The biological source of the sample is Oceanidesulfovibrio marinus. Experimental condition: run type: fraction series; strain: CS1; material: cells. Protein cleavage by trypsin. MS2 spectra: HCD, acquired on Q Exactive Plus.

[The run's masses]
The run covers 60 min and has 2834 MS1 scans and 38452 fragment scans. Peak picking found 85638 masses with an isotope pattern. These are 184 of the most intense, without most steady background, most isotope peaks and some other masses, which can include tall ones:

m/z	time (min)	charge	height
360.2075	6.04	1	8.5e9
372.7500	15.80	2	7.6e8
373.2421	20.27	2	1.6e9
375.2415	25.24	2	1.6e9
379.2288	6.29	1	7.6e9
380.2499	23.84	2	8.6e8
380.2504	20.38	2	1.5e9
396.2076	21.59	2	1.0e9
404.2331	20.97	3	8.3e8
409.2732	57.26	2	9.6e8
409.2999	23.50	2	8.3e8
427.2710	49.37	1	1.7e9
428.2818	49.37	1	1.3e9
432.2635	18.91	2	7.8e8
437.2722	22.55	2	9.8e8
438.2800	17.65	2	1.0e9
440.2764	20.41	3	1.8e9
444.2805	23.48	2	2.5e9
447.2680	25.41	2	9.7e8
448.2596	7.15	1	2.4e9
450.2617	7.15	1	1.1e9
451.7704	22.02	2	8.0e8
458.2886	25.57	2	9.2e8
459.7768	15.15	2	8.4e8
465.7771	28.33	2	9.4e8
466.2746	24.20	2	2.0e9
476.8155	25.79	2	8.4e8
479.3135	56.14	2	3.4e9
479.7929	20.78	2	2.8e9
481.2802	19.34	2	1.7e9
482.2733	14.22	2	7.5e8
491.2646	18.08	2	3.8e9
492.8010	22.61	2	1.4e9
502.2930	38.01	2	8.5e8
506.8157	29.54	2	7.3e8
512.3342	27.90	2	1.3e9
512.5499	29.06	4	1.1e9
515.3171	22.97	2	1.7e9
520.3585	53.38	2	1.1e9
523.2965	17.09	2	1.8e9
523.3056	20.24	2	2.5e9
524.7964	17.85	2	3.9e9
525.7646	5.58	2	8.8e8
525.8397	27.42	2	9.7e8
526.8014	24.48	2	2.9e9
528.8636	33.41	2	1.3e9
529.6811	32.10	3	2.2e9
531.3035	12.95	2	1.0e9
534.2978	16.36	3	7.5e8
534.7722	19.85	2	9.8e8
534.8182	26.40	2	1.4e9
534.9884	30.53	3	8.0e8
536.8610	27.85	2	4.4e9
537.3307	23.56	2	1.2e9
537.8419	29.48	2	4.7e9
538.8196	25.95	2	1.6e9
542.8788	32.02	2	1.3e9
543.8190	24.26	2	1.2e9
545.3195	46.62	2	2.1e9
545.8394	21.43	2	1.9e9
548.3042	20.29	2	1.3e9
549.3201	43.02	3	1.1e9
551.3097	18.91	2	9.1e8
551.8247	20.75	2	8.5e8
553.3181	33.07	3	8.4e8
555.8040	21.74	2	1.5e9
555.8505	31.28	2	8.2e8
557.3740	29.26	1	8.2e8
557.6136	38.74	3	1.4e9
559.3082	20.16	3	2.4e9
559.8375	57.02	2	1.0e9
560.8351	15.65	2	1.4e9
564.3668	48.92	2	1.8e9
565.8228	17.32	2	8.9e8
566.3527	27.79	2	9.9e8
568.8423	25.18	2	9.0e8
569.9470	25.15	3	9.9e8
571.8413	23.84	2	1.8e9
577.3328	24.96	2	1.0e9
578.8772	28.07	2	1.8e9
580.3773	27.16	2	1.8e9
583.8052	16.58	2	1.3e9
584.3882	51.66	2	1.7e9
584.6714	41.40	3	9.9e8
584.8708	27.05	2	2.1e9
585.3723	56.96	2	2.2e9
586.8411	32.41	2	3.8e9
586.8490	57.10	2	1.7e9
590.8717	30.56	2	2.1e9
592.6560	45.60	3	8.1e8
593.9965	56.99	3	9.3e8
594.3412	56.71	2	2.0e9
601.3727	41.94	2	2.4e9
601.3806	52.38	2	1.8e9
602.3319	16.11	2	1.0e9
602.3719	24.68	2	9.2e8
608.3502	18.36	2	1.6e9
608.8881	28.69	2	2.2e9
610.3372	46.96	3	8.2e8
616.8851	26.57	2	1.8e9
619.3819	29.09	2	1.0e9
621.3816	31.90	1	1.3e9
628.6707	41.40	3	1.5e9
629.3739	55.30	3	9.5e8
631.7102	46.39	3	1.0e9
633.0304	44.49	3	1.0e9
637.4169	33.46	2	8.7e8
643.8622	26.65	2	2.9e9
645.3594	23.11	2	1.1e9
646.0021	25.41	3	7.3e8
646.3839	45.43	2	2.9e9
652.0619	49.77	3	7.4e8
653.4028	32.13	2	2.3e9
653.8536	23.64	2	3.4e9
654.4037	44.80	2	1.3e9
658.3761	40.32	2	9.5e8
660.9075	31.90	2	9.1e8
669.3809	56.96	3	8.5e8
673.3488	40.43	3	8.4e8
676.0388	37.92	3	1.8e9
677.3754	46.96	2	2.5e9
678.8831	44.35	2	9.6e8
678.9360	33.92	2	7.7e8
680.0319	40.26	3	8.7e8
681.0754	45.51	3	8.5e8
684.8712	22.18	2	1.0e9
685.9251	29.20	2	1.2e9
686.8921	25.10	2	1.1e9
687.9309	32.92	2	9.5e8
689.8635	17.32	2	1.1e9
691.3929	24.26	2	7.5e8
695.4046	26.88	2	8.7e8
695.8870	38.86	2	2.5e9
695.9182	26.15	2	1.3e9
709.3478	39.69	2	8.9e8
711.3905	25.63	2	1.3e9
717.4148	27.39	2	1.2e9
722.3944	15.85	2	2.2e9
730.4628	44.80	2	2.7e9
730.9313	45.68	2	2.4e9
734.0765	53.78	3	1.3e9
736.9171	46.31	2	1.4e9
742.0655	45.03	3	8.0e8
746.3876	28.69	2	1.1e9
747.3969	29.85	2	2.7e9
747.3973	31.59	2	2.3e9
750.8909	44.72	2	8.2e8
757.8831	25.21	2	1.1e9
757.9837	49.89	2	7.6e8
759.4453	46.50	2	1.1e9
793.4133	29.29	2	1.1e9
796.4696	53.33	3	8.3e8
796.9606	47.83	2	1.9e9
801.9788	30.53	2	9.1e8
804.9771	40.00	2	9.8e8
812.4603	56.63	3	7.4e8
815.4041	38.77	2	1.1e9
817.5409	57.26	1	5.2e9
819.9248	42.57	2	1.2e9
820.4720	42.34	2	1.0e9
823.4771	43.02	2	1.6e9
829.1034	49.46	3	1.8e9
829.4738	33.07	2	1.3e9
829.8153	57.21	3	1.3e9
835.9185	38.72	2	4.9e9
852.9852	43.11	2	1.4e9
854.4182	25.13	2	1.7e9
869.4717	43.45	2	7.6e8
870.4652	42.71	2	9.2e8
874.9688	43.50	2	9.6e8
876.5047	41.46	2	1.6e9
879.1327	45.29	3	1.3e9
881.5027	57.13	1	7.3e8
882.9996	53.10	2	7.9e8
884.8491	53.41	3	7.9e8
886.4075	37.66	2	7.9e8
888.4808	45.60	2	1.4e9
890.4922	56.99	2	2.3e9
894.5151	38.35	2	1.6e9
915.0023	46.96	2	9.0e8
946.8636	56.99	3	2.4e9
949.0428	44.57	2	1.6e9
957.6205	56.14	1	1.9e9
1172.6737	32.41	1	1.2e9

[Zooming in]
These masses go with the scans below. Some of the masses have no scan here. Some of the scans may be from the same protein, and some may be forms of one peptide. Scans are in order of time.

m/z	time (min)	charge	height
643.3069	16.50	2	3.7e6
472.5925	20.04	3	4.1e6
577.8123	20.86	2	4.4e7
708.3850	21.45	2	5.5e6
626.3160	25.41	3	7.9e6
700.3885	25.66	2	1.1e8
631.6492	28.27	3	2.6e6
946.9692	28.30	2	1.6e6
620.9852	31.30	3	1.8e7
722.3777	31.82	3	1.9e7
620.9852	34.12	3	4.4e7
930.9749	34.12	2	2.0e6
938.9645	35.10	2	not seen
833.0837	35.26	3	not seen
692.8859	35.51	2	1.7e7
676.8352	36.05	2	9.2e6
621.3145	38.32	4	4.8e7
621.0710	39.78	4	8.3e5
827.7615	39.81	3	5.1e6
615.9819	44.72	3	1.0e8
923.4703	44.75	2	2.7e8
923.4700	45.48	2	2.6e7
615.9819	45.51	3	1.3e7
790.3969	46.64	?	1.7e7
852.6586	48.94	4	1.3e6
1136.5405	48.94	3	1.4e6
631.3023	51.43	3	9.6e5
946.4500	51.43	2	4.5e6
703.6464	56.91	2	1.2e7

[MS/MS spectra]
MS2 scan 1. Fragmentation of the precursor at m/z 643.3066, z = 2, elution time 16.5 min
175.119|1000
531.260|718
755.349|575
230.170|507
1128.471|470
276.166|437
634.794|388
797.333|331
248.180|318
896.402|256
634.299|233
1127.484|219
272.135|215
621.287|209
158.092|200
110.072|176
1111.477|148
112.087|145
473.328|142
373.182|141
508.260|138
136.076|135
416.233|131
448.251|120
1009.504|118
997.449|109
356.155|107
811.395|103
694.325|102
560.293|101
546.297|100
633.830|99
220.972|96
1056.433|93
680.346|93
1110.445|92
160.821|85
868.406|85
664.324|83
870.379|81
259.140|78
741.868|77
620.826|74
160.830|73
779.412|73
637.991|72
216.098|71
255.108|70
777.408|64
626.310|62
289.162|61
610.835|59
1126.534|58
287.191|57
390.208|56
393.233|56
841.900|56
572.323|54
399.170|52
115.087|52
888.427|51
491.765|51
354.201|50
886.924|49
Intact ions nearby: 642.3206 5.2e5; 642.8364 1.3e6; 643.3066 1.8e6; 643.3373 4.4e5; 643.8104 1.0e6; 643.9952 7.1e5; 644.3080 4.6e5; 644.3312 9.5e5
Annotation:
ion	m/z
imm R-NH3	112.087
imm Y	136.076
y1-NH3	158.092
y1	175.119
int(TN)	216.098
tag ion	230.170
y2-NH3	272.135
b1	287.191
y2	289.162
y3-NH3	373.182
y3	390.208
b2	416.233
b3	531.260
precursor-H2O²⁺	634.299
precursor-NH3²⁺	634.794
b4	694.325
y6	755.349
b5	797.333
a6	868.406
y7	870.379
b6	896.402
b7	997.449
Peptide: [+229.1629]-GEDYCVTNR, 99%

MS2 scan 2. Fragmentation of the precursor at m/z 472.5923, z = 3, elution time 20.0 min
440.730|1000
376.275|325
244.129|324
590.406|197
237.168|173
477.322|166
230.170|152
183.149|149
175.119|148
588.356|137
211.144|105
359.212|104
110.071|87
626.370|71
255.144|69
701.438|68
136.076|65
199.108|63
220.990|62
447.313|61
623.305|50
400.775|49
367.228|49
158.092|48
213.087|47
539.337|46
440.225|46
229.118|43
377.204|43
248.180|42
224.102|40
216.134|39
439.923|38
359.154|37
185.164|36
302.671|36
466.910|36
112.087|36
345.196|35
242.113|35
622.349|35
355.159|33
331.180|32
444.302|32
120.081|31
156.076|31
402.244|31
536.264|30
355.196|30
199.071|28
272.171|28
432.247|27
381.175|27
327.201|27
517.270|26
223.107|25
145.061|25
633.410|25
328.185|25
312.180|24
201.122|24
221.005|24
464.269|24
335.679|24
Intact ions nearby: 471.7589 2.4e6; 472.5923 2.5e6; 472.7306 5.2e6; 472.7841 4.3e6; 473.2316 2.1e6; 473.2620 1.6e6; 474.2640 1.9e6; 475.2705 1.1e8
Annotation:
ion	m/z
imm Y	136.076
tag ion	230.170
y1	376.275
b1	377.204
precursor-NH3³⁺	466.910
y2	539.337
y3	626.370
Peptide: [+229.1629]-M[+15.9949]INGESYK[+229.1629], 60%

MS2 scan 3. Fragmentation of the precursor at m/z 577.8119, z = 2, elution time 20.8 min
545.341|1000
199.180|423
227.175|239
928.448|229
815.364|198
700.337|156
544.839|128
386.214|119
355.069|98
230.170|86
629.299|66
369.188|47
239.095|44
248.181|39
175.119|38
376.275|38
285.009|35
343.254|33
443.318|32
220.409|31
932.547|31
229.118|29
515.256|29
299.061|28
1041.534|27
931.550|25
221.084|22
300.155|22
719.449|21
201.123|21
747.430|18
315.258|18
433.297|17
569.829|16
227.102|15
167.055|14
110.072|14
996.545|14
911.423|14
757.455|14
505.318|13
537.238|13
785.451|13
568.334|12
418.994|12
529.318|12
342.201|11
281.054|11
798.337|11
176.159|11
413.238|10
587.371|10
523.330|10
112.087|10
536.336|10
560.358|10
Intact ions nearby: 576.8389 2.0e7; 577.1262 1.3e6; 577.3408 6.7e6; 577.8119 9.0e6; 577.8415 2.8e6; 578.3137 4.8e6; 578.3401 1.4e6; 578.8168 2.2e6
Annotation:
ion	m/z
imm R-NH3	112.087
y1	175.119
a2	199.180
int(LD-CO)	201.123
int(EP)	227.102
b2	227.175
int(LD)	229.118
int(LDA)	300.155
int(LLD)	342.201
y3-NH3	369.188
y3	386.214
int(LLDA)	413.238
y4	515.256
y5	629.299
y6	700.337
y7-NH3	798.337
y7	815.364
y8-NH3	911.423
y8	928.448
y9	1041.534
Peptide: LLLDANEPNR, 99%

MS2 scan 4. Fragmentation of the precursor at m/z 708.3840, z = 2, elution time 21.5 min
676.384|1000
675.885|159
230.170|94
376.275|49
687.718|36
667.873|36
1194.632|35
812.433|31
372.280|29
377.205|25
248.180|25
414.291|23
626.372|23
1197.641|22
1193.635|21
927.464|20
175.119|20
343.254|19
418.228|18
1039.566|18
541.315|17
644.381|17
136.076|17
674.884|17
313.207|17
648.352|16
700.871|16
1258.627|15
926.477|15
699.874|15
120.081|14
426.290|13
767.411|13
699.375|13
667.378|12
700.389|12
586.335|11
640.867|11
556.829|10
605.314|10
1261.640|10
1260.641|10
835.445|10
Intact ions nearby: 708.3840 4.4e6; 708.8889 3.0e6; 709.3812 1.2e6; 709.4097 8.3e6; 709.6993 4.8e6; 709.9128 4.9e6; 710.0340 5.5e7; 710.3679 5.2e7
Annotation:
ion	m/z
imm Y	136.076
tag ion	230.170
y1	376.275
b1	377.205
b2-CH4SO	426.290
y3	626.372
precursor-CH4SO²⁺	676.384
precursor-H2O²⁺	699.375
precursor-NH3²⁺	699.874
y5	812.433
y6	926.477
y7	1039.566
Peptide: [+229.1629]-M[+15.9949]INGESYK[+229.1629], 85%

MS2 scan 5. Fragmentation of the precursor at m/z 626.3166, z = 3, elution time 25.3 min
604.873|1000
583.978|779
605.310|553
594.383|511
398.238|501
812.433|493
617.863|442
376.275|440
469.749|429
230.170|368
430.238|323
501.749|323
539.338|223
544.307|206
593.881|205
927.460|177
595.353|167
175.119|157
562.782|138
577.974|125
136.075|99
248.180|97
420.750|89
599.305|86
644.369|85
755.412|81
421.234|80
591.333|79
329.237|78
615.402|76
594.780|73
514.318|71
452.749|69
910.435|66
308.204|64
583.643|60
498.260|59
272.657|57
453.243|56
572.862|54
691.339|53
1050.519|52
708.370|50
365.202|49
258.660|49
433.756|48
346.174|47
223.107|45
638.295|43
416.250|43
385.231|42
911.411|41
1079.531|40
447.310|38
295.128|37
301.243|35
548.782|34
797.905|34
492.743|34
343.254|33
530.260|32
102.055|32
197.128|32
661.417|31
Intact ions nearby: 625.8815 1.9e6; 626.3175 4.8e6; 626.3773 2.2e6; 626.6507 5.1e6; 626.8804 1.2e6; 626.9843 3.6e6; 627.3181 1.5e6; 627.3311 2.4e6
Annotation:
ion	m/z
imm E	102.055
imm Y	136.075
tag ion	230.170
y1	376.275
b1	416.250
y2	539.338
b2	544.307
b3	691.339
y4	755.412
y5	812.433
Peptide: [+229.1629]-WQM[+15.9949]M[+15.9949]INGESYK[+229.1629], 99%

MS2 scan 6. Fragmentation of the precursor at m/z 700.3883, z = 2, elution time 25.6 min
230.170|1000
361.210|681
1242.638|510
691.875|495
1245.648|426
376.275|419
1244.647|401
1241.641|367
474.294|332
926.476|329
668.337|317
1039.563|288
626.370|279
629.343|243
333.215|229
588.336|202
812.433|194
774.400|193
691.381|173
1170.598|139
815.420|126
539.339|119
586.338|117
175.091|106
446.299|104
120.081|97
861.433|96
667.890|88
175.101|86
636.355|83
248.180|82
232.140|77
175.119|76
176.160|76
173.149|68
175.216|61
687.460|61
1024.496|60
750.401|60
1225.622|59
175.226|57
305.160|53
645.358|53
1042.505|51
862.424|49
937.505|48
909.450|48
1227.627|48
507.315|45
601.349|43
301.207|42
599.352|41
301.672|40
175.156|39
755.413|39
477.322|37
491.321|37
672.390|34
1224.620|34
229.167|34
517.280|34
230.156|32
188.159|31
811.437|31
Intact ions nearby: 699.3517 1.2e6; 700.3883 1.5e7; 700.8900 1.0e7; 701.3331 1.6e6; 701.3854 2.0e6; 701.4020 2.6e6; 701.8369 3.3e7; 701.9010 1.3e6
Relative to scan 4, the neutral mass is about 15.99 Da lighter. The peaks in common include that scan's y1, y3, y5, y6 and y7. Shifted by that mass: that scan's b1 to 361.210.
Annotation:
ion	m/z
tag ion	230.170
a1	333.215
b1	361.210
y1	376.275
a2	446.299
b2	474.294
y2	539.339
b3	588.336
y3	626.370
b4	645.358
precursor-H2O²⁺	691.381
precursor-NH3²⁺	691.875
y4	755.413
b5	774.400
y5	812.433
b6	861.433
y6-NH3	909.450
y6	926.476
b7	1024.496
y7	1039.563
Peptide: [+229.1629]-MINGESYK[+229.1629], 99%

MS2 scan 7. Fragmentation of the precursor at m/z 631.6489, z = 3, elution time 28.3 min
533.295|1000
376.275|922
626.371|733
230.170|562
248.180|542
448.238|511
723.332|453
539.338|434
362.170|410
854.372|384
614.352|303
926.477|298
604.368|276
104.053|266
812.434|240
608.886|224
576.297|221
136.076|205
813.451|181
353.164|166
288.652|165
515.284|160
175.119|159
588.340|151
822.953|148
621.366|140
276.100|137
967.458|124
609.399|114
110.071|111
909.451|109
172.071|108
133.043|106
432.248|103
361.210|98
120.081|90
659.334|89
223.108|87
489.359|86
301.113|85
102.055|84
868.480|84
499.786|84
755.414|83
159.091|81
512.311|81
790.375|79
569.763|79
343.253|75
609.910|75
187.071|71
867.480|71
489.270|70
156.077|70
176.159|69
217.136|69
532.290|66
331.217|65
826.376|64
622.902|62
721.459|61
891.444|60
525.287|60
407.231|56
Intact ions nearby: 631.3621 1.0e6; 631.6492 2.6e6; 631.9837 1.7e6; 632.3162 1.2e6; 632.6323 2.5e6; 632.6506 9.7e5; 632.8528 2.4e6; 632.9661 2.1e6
Compared with scan 5, the neutral mass is about 16.00 Da heavier. Shared peaks include that scan's y1, y2, y4 and y5.
Annotation:
ion	m/z
imm E	102.055
imm M	104.053
imm Y	136.076
imm W	159.091
int(NG)	172.071
int(GE)	187.071
tag ion	230.170
int(QM[+15.9949])	276.100
int(NGE)	301.113
y1	376.275
b1	448.238
y2	539.338
b2	576.297
y3	626.371
b3-CH4SO	659.334
b3	723.332
y4	755.414
b4-CH4SO	790.375
y5	812.434
a4	826.376
b4	854.372
y6-NH3	909.451
y6	926.477
b5	967.458
Peptide: [+229.1629]-W[+31.9898]QM[+15.9949]MINGESYK[+229.1629], 90%

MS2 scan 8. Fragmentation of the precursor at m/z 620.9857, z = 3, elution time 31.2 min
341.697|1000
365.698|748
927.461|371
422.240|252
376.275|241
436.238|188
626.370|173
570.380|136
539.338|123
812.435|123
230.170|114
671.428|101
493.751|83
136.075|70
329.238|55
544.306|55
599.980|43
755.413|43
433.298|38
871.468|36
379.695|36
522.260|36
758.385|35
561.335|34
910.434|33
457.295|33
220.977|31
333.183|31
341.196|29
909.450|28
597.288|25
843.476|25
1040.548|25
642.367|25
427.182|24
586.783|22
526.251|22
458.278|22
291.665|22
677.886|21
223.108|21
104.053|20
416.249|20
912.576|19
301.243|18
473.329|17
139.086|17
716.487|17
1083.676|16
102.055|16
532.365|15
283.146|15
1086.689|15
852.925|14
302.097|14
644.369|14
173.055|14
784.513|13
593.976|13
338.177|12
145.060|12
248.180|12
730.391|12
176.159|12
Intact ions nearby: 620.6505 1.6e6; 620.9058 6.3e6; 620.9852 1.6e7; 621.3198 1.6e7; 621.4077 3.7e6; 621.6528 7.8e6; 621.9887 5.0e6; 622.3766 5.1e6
Relative to scan 5, this peptide measures about 15.99 Da lighter. The peaks in common include that scan's b1, b2, y1, y2, y4 and y5.
Annotation:
ion	m/z
imm E	102.055
imm M	104.053
imm Y	136.075
tag ion	230.170
y1	376.275
b1	416.249
y2	539.338
b2	544.306
y3	626.370
y4	755.413
b4-CH4SO	758.385
y5	812.435
b5-CH4SO	871.468
y6-NH3	909.450
Peptide: [+229.1629]-WQMM[+15.9949]INGESYK[+229.1629], 80% or [+229.1629]-WQM[+15.9949]MINGESYK[+229.1629], 20%
The fragments leave the site open.
Apparently also in the isolation window: [+229.1629]-VQLTPPK[+229.1629], 2+, precursor 620.91. Ions: b2 457.295, y2 473.329, b3 570.380, b4 671.428, y5 784.513, y6 912.576

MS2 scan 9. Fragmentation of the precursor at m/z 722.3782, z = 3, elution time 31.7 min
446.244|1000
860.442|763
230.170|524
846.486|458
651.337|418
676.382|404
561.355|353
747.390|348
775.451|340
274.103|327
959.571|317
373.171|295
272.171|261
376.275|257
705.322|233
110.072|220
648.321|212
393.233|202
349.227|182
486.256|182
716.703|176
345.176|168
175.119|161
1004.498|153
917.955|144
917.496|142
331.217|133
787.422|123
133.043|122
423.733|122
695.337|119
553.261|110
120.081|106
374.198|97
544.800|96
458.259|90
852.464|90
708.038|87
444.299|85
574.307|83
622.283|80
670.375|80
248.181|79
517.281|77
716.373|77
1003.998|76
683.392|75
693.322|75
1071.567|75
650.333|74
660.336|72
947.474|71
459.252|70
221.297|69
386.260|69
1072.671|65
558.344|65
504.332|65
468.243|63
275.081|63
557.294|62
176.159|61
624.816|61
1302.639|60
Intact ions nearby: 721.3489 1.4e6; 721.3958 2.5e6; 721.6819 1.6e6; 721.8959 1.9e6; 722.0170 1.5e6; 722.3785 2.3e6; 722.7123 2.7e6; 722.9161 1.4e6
Annotation:
ion	m/z
imm C(cam)	133.043
y1	175.119
tag ion	230.170
y2	272.171
int(C[+57.0215]GG)	275.081
b1	331.217
b2	446.244
b3	517.281
y10²⁺	544.800
y4-NH3	574.307
y11²⁺	624.816
b4	648.321
y12²⁺	660.336
precursor-H2O³⁺	716.373
precursor-NH3³⁺	716.703
b5	747.390
y6-NH3	787.422
y16²⁺	860.442
b7	917.496
y17²⁺	917.955
b16²⁺	947.474
y10-NH3	1071.567
y12-NH3	1302.639
Peptide: [+229.1629]-TN[+0.9840]AMVVAC[+57.0215]GGAVNVYRPR, 99%

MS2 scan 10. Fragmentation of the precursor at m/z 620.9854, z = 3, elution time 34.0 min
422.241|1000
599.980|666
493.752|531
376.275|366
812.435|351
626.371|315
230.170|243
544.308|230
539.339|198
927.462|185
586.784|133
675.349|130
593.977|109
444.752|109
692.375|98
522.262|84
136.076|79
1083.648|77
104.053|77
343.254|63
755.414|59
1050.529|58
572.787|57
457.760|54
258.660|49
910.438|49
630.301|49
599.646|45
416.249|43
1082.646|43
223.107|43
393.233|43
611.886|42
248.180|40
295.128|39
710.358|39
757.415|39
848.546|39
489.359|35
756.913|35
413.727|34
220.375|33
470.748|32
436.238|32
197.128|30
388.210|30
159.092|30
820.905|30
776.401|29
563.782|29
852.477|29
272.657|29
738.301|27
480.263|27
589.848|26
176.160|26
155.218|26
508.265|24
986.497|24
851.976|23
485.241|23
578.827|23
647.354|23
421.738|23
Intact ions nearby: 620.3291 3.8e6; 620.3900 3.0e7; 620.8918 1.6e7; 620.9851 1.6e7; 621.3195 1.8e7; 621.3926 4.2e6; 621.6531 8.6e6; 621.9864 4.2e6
Relative to scan 5, the neutral mass is about 15.99 Da lighter. The peaks in common include that scan's b1, b2, y1, y2, y4 and y5. Shifted by that mass: that scan's b3 to 675.349.
Annotation:
ion	m/z
imm M	104.053
imm Y	136.076
imm W	159.092
tag ion	230.170
y1	376.275
b1	416.249
y2	539.339
b2	544.308
y3	626.371
a3	647.354
b3	675.349
y4	755.414
y5	812.435
Peptide: [+229.1629]-WQMM[+15.9949]INGESYK[+229.1629], 98%

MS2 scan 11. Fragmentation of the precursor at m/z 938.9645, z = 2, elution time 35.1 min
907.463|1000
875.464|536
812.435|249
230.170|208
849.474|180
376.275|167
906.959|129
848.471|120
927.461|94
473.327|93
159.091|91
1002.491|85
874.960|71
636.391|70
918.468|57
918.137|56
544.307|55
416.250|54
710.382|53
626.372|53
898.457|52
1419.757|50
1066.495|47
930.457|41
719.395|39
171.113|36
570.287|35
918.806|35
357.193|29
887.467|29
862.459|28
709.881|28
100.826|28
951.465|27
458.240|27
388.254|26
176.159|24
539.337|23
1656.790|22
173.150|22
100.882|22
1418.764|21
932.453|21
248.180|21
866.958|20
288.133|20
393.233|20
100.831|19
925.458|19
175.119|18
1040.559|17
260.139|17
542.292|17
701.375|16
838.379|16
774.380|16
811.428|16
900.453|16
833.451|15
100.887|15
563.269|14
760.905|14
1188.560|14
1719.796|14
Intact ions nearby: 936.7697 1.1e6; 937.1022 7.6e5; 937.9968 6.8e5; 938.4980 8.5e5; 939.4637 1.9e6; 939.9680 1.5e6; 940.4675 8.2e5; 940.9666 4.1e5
The same neutral mass as scan 5, at another charge, but 10 min later. The peaks in common include scan 5's b1, b2, y1, y2 and y5.
Annotation:
ion	m/z
imm W	159.091
tag ion	230.170
y1	376.275
a1	388.254
b1	416.250
y2	539.337
b2	544.307
y3	626.372
b4-CH4SO	774.380
y5	812.435
b4	838.379
b5-CH4SO	887.467
precursor-NH3²⁺	930.457
b5	951.465
Peptide: [+229.1629]-WQM[+15.9949]M[+15.9949]INGESYK[+229.1629], 90%

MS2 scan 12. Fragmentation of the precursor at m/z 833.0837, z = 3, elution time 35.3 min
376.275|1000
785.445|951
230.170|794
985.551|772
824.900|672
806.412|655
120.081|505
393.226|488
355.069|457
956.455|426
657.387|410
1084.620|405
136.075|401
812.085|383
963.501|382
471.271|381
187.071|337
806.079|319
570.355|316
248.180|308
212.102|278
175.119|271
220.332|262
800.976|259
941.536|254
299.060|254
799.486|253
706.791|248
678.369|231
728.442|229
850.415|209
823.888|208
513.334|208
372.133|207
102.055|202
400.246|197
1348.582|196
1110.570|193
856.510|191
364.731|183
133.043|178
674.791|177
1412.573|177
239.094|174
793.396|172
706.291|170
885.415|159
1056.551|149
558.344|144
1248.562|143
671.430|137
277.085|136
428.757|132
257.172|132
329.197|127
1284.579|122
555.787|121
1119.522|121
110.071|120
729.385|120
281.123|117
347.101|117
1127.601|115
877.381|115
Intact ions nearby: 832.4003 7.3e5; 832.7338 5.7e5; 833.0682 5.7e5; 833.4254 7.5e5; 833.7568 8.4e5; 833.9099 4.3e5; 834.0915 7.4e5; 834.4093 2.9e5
Annotation:
ion	m/z
imm H	110.071
imm F	120.081
imm C(cam)	133.043
tag ion	230.170
y2²⁺	257.172
y4²⁺	329.197
int(C[+57.0215]AD)	347.101
y1	376.275
y6²⁺	393.226
y8²⁺	471.271
y2	513.334
y10-NH3²⁺	555.787
y3	570.355
y4	657.387
b4	678.369
y6	785.445
y8	941.536
y10-NH3	1110.570
y10	1127.601
Peptide: [+229.1629]-M[+15.9949]TTVNGLFTC[+57.0215]ADGVGASGHK[+229.1629], 80%

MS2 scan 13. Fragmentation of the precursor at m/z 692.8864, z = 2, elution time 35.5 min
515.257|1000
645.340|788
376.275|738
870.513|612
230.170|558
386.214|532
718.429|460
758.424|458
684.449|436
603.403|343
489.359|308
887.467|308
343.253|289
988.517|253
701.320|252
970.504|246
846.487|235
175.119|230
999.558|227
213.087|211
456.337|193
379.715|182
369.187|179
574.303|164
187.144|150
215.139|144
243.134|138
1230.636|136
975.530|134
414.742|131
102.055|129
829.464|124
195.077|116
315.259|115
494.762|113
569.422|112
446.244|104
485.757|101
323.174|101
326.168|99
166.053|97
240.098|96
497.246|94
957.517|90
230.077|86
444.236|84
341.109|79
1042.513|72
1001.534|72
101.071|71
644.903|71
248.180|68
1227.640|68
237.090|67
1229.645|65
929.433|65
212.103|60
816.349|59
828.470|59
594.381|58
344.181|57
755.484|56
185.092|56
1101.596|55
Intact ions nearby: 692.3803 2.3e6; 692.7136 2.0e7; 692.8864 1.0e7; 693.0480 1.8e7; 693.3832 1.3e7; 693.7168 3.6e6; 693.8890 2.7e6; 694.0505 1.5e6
Relative to scan 3, the neutral mass is about 230.15 Da heavier. Recurring here: that scan's y1, y3 and y4.
Annotation:
ion	m/z
imm E	102.055
y1	175.119
tag ion	230.170
a1	315.259
b1	343.253
y3-NH3	369.187
y3	386.214
b2	456.337
y4-H2O	497.246
y4	515.257
b3	569.422
b4	684.449
y6	701.320
b5	755.484
y7	816.349
b6	870.513
y8	929.433
b7	999.558
y9	1042.513
Peptide: [+229.1629]-LLLDAN[+0.9840]EPNR, 99%

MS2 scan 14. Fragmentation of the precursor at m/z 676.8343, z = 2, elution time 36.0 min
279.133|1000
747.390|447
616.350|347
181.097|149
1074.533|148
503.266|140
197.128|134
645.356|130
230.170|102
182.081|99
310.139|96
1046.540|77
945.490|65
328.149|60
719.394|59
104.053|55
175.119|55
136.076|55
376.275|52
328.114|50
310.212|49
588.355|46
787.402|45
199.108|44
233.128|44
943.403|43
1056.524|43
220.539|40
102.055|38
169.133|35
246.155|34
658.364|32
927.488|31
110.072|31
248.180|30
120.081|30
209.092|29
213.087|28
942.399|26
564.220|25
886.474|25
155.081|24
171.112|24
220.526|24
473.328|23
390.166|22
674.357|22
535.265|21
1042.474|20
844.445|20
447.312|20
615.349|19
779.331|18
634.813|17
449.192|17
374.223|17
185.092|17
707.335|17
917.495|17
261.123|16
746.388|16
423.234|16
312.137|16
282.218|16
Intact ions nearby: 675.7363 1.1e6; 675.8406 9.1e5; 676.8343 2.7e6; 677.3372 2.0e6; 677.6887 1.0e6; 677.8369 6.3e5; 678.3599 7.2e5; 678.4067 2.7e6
Annotation:
ion	m/z
imm E	102.055
imm M	104.053
imm Y	136.076
int(PT-CO)	171.112
int(PT-H2O)	181.097
y1	182.081
int(PT)	199.108
tag ion	230.170
y2-H2O	261.123
y2	279.133
int(PTE-H2O)	310.139
int(PTE)	328.149
b2	374.223
y3-H2O	390.166
b3	503.266
a4	588.355
b4	616.350
a5	719.394
b5	747.390
b6	844.445
a7	917.495
b7-H2O	927.488
b7	945.490
a8	1046.540
b8-H2O	1056.524
b8	1074.533
Peptide: [+229.1629]-GSEIMPTEPY, 99%

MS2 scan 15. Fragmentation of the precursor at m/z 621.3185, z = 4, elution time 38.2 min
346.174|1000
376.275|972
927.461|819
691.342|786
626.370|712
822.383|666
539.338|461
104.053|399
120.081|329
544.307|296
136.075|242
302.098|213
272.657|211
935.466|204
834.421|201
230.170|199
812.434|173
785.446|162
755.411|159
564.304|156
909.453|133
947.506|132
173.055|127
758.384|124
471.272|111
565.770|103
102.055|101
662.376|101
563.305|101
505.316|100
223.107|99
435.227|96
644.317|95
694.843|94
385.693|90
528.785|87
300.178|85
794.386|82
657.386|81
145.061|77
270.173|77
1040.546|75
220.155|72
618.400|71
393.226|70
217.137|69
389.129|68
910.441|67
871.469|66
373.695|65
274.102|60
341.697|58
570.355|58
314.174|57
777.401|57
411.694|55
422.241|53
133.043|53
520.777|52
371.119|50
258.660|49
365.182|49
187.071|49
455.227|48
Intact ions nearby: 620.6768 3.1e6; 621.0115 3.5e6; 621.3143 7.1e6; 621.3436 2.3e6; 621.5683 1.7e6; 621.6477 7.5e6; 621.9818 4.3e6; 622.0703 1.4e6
Annotation:
ion	m/z
imm M	104.053
imm F	120.081
imm C(cam)	133.043
tag ion	230.170
y1	376.275
y6²⁺	393.226
y8²⁺	471.272
y9²⁺	528.785
b3	563.305
y10²⁺	564.304
y3	570.355
y11²⁺	644.317
y4	657.386
b4	662.376
y12²⁺	694.843
b5	777.401
y6	785.446
b6	834.421
b7	947.506
Peptide: [+229.1629]-MTTVN[+0.9840]GLFTC[+57.0215]ADGVGASGHK[+229.1629], 99%

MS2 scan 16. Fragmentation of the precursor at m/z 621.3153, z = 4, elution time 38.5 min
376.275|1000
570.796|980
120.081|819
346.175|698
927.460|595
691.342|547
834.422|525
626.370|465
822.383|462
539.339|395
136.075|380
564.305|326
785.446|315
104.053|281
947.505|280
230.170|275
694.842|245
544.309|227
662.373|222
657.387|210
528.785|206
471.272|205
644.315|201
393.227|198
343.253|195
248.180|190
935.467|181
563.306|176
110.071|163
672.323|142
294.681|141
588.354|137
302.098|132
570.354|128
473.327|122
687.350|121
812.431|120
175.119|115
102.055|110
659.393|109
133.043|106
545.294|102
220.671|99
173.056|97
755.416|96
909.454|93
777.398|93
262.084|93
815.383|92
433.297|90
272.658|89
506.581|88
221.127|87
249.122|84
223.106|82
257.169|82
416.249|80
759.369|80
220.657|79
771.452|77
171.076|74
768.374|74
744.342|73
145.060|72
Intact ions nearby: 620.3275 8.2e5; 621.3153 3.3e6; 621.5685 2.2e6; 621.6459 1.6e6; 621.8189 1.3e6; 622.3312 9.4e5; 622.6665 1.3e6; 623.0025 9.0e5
The same precursor as scan 15 and at about the same time. Shared peaks include that scan's y4, y6, y6²⁺, y8²⁺, y9²⁺, y10²⁺, y11²⁺ and y12²⁺.
Annotation:
ion	m/z
imm M	104.053
imm H	110.071
imm F	120.081
imm C(cam)	133.043
int(SG)	145.060
int(N[+0.9840]G)	173.056
int(FT-CO)	221.127
tag ion	230.170
int(FT)	249.122
y2²⁺	257.169
int(TC[+57.0215])	262.084
y1	376.275
y6²⁺	393.227
y8²⁺	471.272
y9²⁺	528.785
b3-H2O	545.294
b3	563.306
y10²⁺	564.305
y3	570.354
y11²⁺	644.315
y4	657.387
b4	662.373
y12²⁺	694.842
y13-H2O²⁺	759.369
y13²⁺	768.374
b5	777.398
y6	785.446
b6	834.422
b7	947.505
Peptide: [+229.1629]-MTTVN[+0.9840]GLFTC[+57.0215]ADGVGASGHK[+229.1629], 99%

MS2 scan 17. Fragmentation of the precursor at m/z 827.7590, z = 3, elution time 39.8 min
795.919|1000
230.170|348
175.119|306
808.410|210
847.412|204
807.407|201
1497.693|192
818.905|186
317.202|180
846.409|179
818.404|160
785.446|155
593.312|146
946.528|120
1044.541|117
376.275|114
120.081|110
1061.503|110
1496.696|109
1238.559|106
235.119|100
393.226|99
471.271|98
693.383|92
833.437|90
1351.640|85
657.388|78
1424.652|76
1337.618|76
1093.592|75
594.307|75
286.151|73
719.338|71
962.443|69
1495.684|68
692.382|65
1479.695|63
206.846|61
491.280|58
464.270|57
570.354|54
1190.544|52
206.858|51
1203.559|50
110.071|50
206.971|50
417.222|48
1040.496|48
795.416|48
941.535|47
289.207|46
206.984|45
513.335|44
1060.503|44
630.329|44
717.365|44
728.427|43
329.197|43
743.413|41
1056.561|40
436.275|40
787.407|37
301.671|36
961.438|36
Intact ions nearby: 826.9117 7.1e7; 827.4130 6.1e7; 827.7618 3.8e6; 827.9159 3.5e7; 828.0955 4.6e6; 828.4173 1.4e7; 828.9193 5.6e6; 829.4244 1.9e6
Against scan 16, this peptide measures about 0.98 Da lighter. Recurring here: that scan's y1, y3, y4, y6, y6²⁺ and y8²⁺. Shifted by that mass: that scan's b6 to 833.437, b7 to 946.528.
Annotation:
ion	m/z
imm H	110.071
imm F	120.081
tag ion	230.170
y4²⁺	329.197
y1	376.275
y6²⁺	393.226
y8²⁺	471.271
y2	513.335
y3	570.354
y4	657.388
y5	728.427
y6	785.446
b6	833.437
y8	941.535
b7	946.528
y9	1056.561
b8	1093.592
Peptide: [+229.1629]-MTTVNGLFTC[+57.0215]ADGVGASGHK[+229.1629], 99%

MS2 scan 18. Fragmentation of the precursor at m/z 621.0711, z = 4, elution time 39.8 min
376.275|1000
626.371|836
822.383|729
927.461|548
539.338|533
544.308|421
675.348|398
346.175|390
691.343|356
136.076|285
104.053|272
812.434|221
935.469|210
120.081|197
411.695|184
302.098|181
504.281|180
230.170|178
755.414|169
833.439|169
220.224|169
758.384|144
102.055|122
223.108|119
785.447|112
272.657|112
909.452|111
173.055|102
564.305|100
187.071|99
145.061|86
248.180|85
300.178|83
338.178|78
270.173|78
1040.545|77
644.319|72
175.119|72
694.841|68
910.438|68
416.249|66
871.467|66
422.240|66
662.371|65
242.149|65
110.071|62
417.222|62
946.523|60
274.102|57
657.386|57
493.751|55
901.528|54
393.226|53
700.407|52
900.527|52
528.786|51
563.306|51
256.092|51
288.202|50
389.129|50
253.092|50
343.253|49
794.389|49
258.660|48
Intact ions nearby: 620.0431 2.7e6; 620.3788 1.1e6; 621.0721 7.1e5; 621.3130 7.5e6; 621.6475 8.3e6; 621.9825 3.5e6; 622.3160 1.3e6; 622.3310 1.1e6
The same neutral mass as scan 17, at another charge and at about the same time. Recurring here: scan 17's b6, b7, y1, y4, y6 and y6²⁺.
Annotation:
ion	m/z
imm M	104.053
imm H	110.071
imm F	120.081
tag ion	230.170
y1	376.275
y6²⁺	393.226
y9²⁺	528.786
b3	563.306
y10²⁺	564.305
y11²⁺	644.319
y4	657.386
b4	662.371
y12²⁺	694.841
y6	785.447
b6	833.439
b7	946.523
Peptide: [+229.1629]-MTTVNGLFTC[+57.0215]ADGVGASGHK[+229.1629], 99%

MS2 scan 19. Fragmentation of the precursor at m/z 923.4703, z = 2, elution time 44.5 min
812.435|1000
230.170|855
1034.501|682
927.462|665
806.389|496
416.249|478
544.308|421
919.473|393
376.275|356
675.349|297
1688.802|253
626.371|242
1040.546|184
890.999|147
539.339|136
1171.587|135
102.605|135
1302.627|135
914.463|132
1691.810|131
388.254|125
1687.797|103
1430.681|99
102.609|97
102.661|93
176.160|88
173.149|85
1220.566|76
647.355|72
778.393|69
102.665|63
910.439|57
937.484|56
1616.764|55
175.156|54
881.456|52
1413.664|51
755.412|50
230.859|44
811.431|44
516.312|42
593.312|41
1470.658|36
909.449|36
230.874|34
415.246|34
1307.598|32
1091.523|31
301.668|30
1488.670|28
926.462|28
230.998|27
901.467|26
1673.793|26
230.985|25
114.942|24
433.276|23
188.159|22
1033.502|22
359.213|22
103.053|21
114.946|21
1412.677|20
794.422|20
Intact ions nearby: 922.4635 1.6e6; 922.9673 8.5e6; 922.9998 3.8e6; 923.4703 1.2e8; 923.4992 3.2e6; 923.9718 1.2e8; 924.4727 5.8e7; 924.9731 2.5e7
Compared with scan 10, the neutral mass is about 15.01 Da lighter. The peaks in common include scan 10's b1, b2, b3, y1, y2, y3, y4 and y5.
Annotation:
ion	m/z
tag ion	230.170
y1	376.275
a1	388.254
b1	416.249
a2	516.312
y2	539.339
b2	544.308
y3	626.371
a3	647.355
b3	675.349
y4	755.412
a4	778.393
y5-H2O	794.422
b4	806.389
y5	812.435
b5-H2O	901.467
y6-H2O	909.449
y6-NH3	910.439
precursor-H2O²⁺	914.463
b5	919.473
y6	927.462
b6	1034.501
y7	1040.546
b7	1091.523
y8	1171.587
b8	1220.566
y9	1302.627
b9	1307.598
y10-H2O	1412.677
y10-NH3	1413.664
y10	1430.681
b10	1470.658
Peptide: [+229.1629]-WQMMIN[+0.9840]GESYK[+229.1629], 99%

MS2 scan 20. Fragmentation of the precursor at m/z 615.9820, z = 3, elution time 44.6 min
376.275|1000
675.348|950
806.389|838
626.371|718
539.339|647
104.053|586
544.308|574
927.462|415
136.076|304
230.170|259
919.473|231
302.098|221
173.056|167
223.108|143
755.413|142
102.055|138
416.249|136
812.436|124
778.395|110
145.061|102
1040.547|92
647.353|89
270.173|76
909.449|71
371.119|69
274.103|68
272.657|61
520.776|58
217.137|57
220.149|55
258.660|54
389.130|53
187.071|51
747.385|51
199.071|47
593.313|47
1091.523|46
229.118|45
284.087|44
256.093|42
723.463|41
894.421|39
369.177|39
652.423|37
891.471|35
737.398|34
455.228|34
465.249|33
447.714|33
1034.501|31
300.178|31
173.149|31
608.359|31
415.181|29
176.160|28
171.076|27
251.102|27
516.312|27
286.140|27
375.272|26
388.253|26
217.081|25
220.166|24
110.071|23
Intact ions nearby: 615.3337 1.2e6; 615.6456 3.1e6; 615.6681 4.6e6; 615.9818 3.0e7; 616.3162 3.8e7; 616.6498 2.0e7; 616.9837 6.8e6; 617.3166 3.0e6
Same neutral mass as scan 19, at another charge and at about the same time. Recurring here: that scan's b7, y1, y2, y3, y4, y5, y6 and y7.
Annotation:
ion	m/z
imm E	102.055
imm M	104.053
imm Y	136.076
int(N[+0.9840]G-CO)	145.061
int(N[+0.9840]G)	173.056
int(GE)	187.071
int(ES-H2O)	199.071
int(ES)	217.081
int(SY-CO)	223.108
int(IN[+0.9840])	229.118
tag ion	230.170
int(SY)	251.102
int(GES-H2O)	256.093
y2²⁺	270.173
int(GES)	274.103
int(N[+0.9840]GE-H2O)	284.087
int(IN[+0.9840]G)	286.140
int(N[+0.9840]GE)	302.098
y1	376.275
a1	388.253
int(N[+0.9840]GES)	389.130
int(IN[+0.9840]GE)	415.181
b1	416.249
y6-H2O²⁺	455.228
a2	516.312
y7²⁺	520.776
y2	539.339
b2	544.308
y3-H2O	608.359
y3	626.371
a3	647.353
b3	675.348
y4-H2O	737.398
y4	755.413
a4	778.395
b4	806.389
y5	812.436
y6-H2O	909.449
b5	919.473
y6	927.462
b6	1034.501
y7	1040.547
b7	1091.523
Peptide: [+229.1629]-WQMMIN[+0.9840]GESYK[+229.1629], 99%

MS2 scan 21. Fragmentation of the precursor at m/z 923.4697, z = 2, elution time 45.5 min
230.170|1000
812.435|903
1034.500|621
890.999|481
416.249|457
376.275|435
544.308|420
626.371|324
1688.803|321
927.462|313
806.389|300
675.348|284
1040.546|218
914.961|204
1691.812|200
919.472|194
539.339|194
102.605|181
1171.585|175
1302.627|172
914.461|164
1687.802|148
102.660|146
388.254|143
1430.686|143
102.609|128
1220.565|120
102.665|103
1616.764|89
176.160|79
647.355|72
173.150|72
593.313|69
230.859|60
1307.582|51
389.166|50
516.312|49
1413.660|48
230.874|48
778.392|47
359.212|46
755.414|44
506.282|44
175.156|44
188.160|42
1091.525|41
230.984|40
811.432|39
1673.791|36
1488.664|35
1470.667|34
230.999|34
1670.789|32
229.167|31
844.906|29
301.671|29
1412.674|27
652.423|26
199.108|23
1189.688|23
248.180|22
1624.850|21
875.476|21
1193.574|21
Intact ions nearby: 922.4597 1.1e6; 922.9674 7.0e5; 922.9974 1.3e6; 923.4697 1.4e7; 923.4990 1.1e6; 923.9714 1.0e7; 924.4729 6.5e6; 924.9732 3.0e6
The same neutral mass as scan 20, at another charge. The peaks in common include scan 20's b7, y1, y2, y3, y4, y5, y6 and y7.
Annotation:
ion	m/z
tag ion	230.170
y1	376.275
a1	388.254
b1	416.249
a2	516.312
y2	539.339
b2	544.308
y3	626.371
a3	647.355
b3	675.348
y4	755.414
a4	778.392
b4	806.389
y5	812.435
precursor-H2O²⁺	914.461
precursor-NH3²⁺	914.961
b5	919.472
y6	927.462
b6	1034.500
y7	1040.546
b7	1091.525
y8	1171.585
b8	1220.565
y9	1302.627
y10-H2O	1412.674
y10-NH3	1413.660
y10	1430.686
b10	1470.667
Peptide: [+229.1629]-WQMMIN[+0.9840]GESYK[+229.1629], 99%

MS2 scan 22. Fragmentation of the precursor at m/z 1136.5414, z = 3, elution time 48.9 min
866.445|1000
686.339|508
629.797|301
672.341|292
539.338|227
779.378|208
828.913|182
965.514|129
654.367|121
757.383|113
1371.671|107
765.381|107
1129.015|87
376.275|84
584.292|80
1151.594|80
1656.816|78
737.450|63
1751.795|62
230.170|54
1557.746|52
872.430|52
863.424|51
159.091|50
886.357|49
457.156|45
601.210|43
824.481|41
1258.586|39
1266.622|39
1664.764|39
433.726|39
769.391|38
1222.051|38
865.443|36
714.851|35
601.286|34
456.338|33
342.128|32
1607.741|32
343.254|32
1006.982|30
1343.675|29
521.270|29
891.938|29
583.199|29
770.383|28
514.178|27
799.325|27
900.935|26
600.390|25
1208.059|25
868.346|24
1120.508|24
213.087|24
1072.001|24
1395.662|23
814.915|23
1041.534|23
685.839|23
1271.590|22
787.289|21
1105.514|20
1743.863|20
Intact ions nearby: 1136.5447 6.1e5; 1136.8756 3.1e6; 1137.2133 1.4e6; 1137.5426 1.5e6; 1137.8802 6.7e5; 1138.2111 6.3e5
Annotation:
ion	m/z
imm W	159.091
int(PD)	213.087
tag ion	230.170
int(PDE)	342.128
b1	343.254
y1	376.275
y5²⁺	433.726
b2	456.338
int(PDED)	457.156
b8²⁺	521.270
y2	539.338
b4	600.390
b9²⁺	601.286
b10²⁺	629.797
y3	654.367
b11²⁺	686.339
b5	737.450
y4	769.391
b12²⁺	779.378
b6	824.481
b13²⁺	828.913
b14-H2O²⁺	863.424
y5	866.445
b14²⁺	872.430
b15-H2O²⁺	891.938
b15²⁺	900.935
y6	965.514
b17²⁺	1006.982
b8	1041.534
b19²⁺	1129.015
y7	1151.594
b20²⁺	1222.051
b10	1258.586
y8	1266.622
b21²⁺	1271.590
a11	1343.675
b11	1371.671
y9	1395.662
b12	1557.746
y11	1607.741
b13	1656.816
y12	1664.764
b14	1743.863
y13	1751.795
Peptide: [+229.1629]-LLGSHSGC[+57.0215]C[+57.0215]GIWVSGPDEDWVPDDYK[+229.1629], 99%

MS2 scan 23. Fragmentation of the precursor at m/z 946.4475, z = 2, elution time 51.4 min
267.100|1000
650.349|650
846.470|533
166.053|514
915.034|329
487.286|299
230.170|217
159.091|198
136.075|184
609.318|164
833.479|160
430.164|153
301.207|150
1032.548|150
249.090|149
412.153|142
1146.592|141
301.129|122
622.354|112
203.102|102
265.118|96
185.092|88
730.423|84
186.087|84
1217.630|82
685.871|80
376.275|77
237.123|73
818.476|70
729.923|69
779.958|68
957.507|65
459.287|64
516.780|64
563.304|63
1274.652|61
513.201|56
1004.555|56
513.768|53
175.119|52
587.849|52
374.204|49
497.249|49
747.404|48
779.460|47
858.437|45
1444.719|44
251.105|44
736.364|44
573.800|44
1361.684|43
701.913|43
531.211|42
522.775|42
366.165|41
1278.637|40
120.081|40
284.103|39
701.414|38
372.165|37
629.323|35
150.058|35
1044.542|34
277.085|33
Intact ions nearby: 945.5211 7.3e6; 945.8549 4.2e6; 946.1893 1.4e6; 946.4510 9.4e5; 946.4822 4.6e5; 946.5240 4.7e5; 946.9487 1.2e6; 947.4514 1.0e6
Annotation:
ion	m/z
imm Y	136.075
imm W	159.091
y1	166.053
int(NA)	186.087
y2-CH4SO	203.102
tag ion	230.170
int(TY-CO)	237.123
y2-H2O	249.090
int(TY)	265.118
y2	267.100
int(WN)	301.129
b1	301.207
y3-CH4SO	366.165
int(WNA)	372.165
y3-H2O	412.153
y3	430.164
a2	459.287
b2	487.286
int(PVWN)	497.249
y4-H2O	513.201
y4	531.211
a3	622.354
b3	650.349
b4	747.404
a5	818.476
b5	846.470
a6	1004.555
b6	1032.548
b7	1146.592
b8	1217.630
b9	1274.652
b10	1361.684
b11-H2O	1444.719
Peptide: [+229.1629]-AWYPVWNAGSTYTM[+15.9949], 99%

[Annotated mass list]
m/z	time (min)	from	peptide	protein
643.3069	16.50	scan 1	[+229.1629]-GEDYCVTNR	Adenylyl-sulfate reductase subunit alpha (A0A6P1ZPA3)
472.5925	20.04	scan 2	[+229.1629]-M[+15.9949]INGESYK[+229.1629] (uncertain)	Adenylyl-sulfate reductase subunit alpha (A0A6P1ZPA3), if the peptide is right
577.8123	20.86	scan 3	LLLDANEPNR	Adenylyl-sulfate reductase subunit alpha (A0A6P1ZPA3)
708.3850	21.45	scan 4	[+229.1629]-M[+15.9949]INGESYK[+229.1629]	Adenylyl-sulfate reductase subunit alpha (A0A6P1ZPA3)
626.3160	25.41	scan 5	[+229.1629]-WQM[+15.9949]M[+15.9949]INGESYK[+229.1629]	Adenylyl-sulfate reductase subunit alpha (A0A6P1ZPA3)
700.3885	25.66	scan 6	[+229.1629]-MINGESYK[+229.1629]	Adenylyl-sulfate reductase subunit alpha (A0A6P1ZPA3)
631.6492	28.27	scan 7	[+229.1629]-W[+31.9898]QM[+15.9949]MINGESYK[+229.1629]	Adenylyl-sulfate reductase subunit alpha (A0A6P1ZPA3)
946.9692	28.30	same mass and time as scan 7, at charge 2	[+229.1629]-W[+31.9898]QM[+15.9949]MINGESYK[+229.1629]	Adenylyl-sulfate reductase subunit alpha (A0A6P1ZPA3)
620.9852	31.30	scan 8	[+229.1629]-WQMM[+15.9949]INGESYK[+229.1629] (site uncertain)	Adenylyl-sulfate reductase subunit alpha (A0A6P1ZPA3)
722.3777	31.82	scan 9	[+229.1629]-TN[+0.9840]AMVVAC[+57.0215]GGAVNVYRPR	Adenylyl-sulfate reductase subunit alpha (A0A6P1ZPA3)
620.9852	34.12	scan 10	[+229.1629]-WQMM[+15.9949]INGESYK[+229.1629]	Adenylyl-sulfate reductase subunit alpha (A0A6P1ZPA3)
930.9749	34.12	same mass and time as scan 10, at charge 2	[+229.1629]-WQMM[+15.9949]INGESYK[+229.1629]	Adenylyl-sulfate reductase subunit alpha (A0A6P1ZPA3)
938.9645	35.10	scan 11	[+229.1629]-WQM[+15.9949]M[+15.9949]INGESYK[+229.1629]	Adenylyl-sulfate reductase subunit alpha (A0A6P1ZPA3)
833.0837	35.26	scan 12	[+229.1629]-M[+15.9949]TTVNGLFTC[+57.0215]ADGVGASGHK[+229.1629] (uncertain)	Adenylyl-sulfate reductase subunit alpha (A0A6P1ZPA3), if the peptide is right
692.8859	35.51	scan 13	[+229.1629]-LLLDAN[+0.9840]EPNR	Adenylyl-sulfate reductase subunit alpha (A0A6P1ZPA3)
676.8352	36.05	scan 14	[+229.1629]-GSEIMPTEPY	Adenylyl-sulfate reductase subunit alpha (A0A6P1ZPA3)
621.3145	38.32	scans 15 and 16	[+229.1629]-MTTVN[+0.9840]GLFTC[+57.0215]ADGVGASGHK[+229.1629]	Adenylyl-sulfate reductase subunit alpha (A0A6P1ZPA3)
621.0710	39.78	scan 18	[+229.1629]-MTTVNGLFTC[+57.0215]ADGVGASGHK[+229.1629]	Adenylyl-sulfate reductase subunit alpha (A0A6P1ZPA3)
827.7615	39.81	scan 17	[+229.1629]-MTTVNGLFTC[+57.0215]ADGVGASGHK[+229.1629]	Adenylyl-sulfate reductase subunit alpha (A0A6P1ZPA3)
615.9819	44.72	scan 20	[+229.1629]-WQMMIN[+0.9840]GESYK[+229.1629]	Adenylyl-sulfate reductase subunit alpha (A0A6P1ZPA3)
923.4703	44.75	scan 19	[+229.1629]-WQMMIN[+0.9840]GESYK[+229.1629]	Adenylyl-sulfate reductase subunit alpha (A0A6P1ZPA3)
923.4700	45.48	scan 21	[+229.1629]-WQMMIN[+0.9840]GESYK[+229.1629]	Adenylyl-sulfate reductase subunit alpha (A0A6P1ZPA3)
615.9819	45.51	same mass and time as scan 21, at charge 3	[+229.1629]-WQMMIN[+0.9840]GESYK[+229.1629]	Adenylyl-sulfate reductase subunit alpha (A0A6P1ZPA3)
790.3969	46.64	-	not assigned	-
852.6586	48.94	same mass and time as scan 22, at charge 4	[+229.1629]-LLGSHSGC[+57.0215]C[+57.0215]GIWVSGPDEDWVPDDYK[+229.1629]	Adenylyl-sulfate reductase subunit alpha (A0A6P1ZPA3)
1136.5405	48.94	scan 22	[+229.1629]-LLGSHSGC[+57.0215]C[+57.0215]GIWVSGPDEDWVPDDYK[+229.1629]	Adenylyl-sulfate reductase subunit alpha (A0A6P1ZPA3)
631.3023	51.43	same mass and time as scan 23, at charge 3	[+229.1629]-AWYPVWNAGSTYTM[+15.9949]	Adenylyl-sulfate reductase subunit alpha (A0A6P1ZPA3)
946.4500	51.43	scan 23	[+229.1629]-AWYPVWNAGSTYTM[+15.9949]	Adenylyl-sulfate reductase subunit alpha (A0A6P1ZPA3)
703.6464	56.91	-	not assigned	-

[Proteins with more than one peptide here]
- Scans 1, 3, 4, 5, 6, 7, 8, 9, 10, 11, 13, 14, 15, 16, 17, 18, 19, 20, 21, 22 and 23: 9 peptides of Adenylyl-sulfate reductase subunit alpha (DQK91_00230, A0A6P1ZPA3). These scans cover residues 161-171, 196-205, 224-241, 250-263, 306-314, 404-439 and 451-470 of its 664 residues. Scans 2 and 12 may belong here too.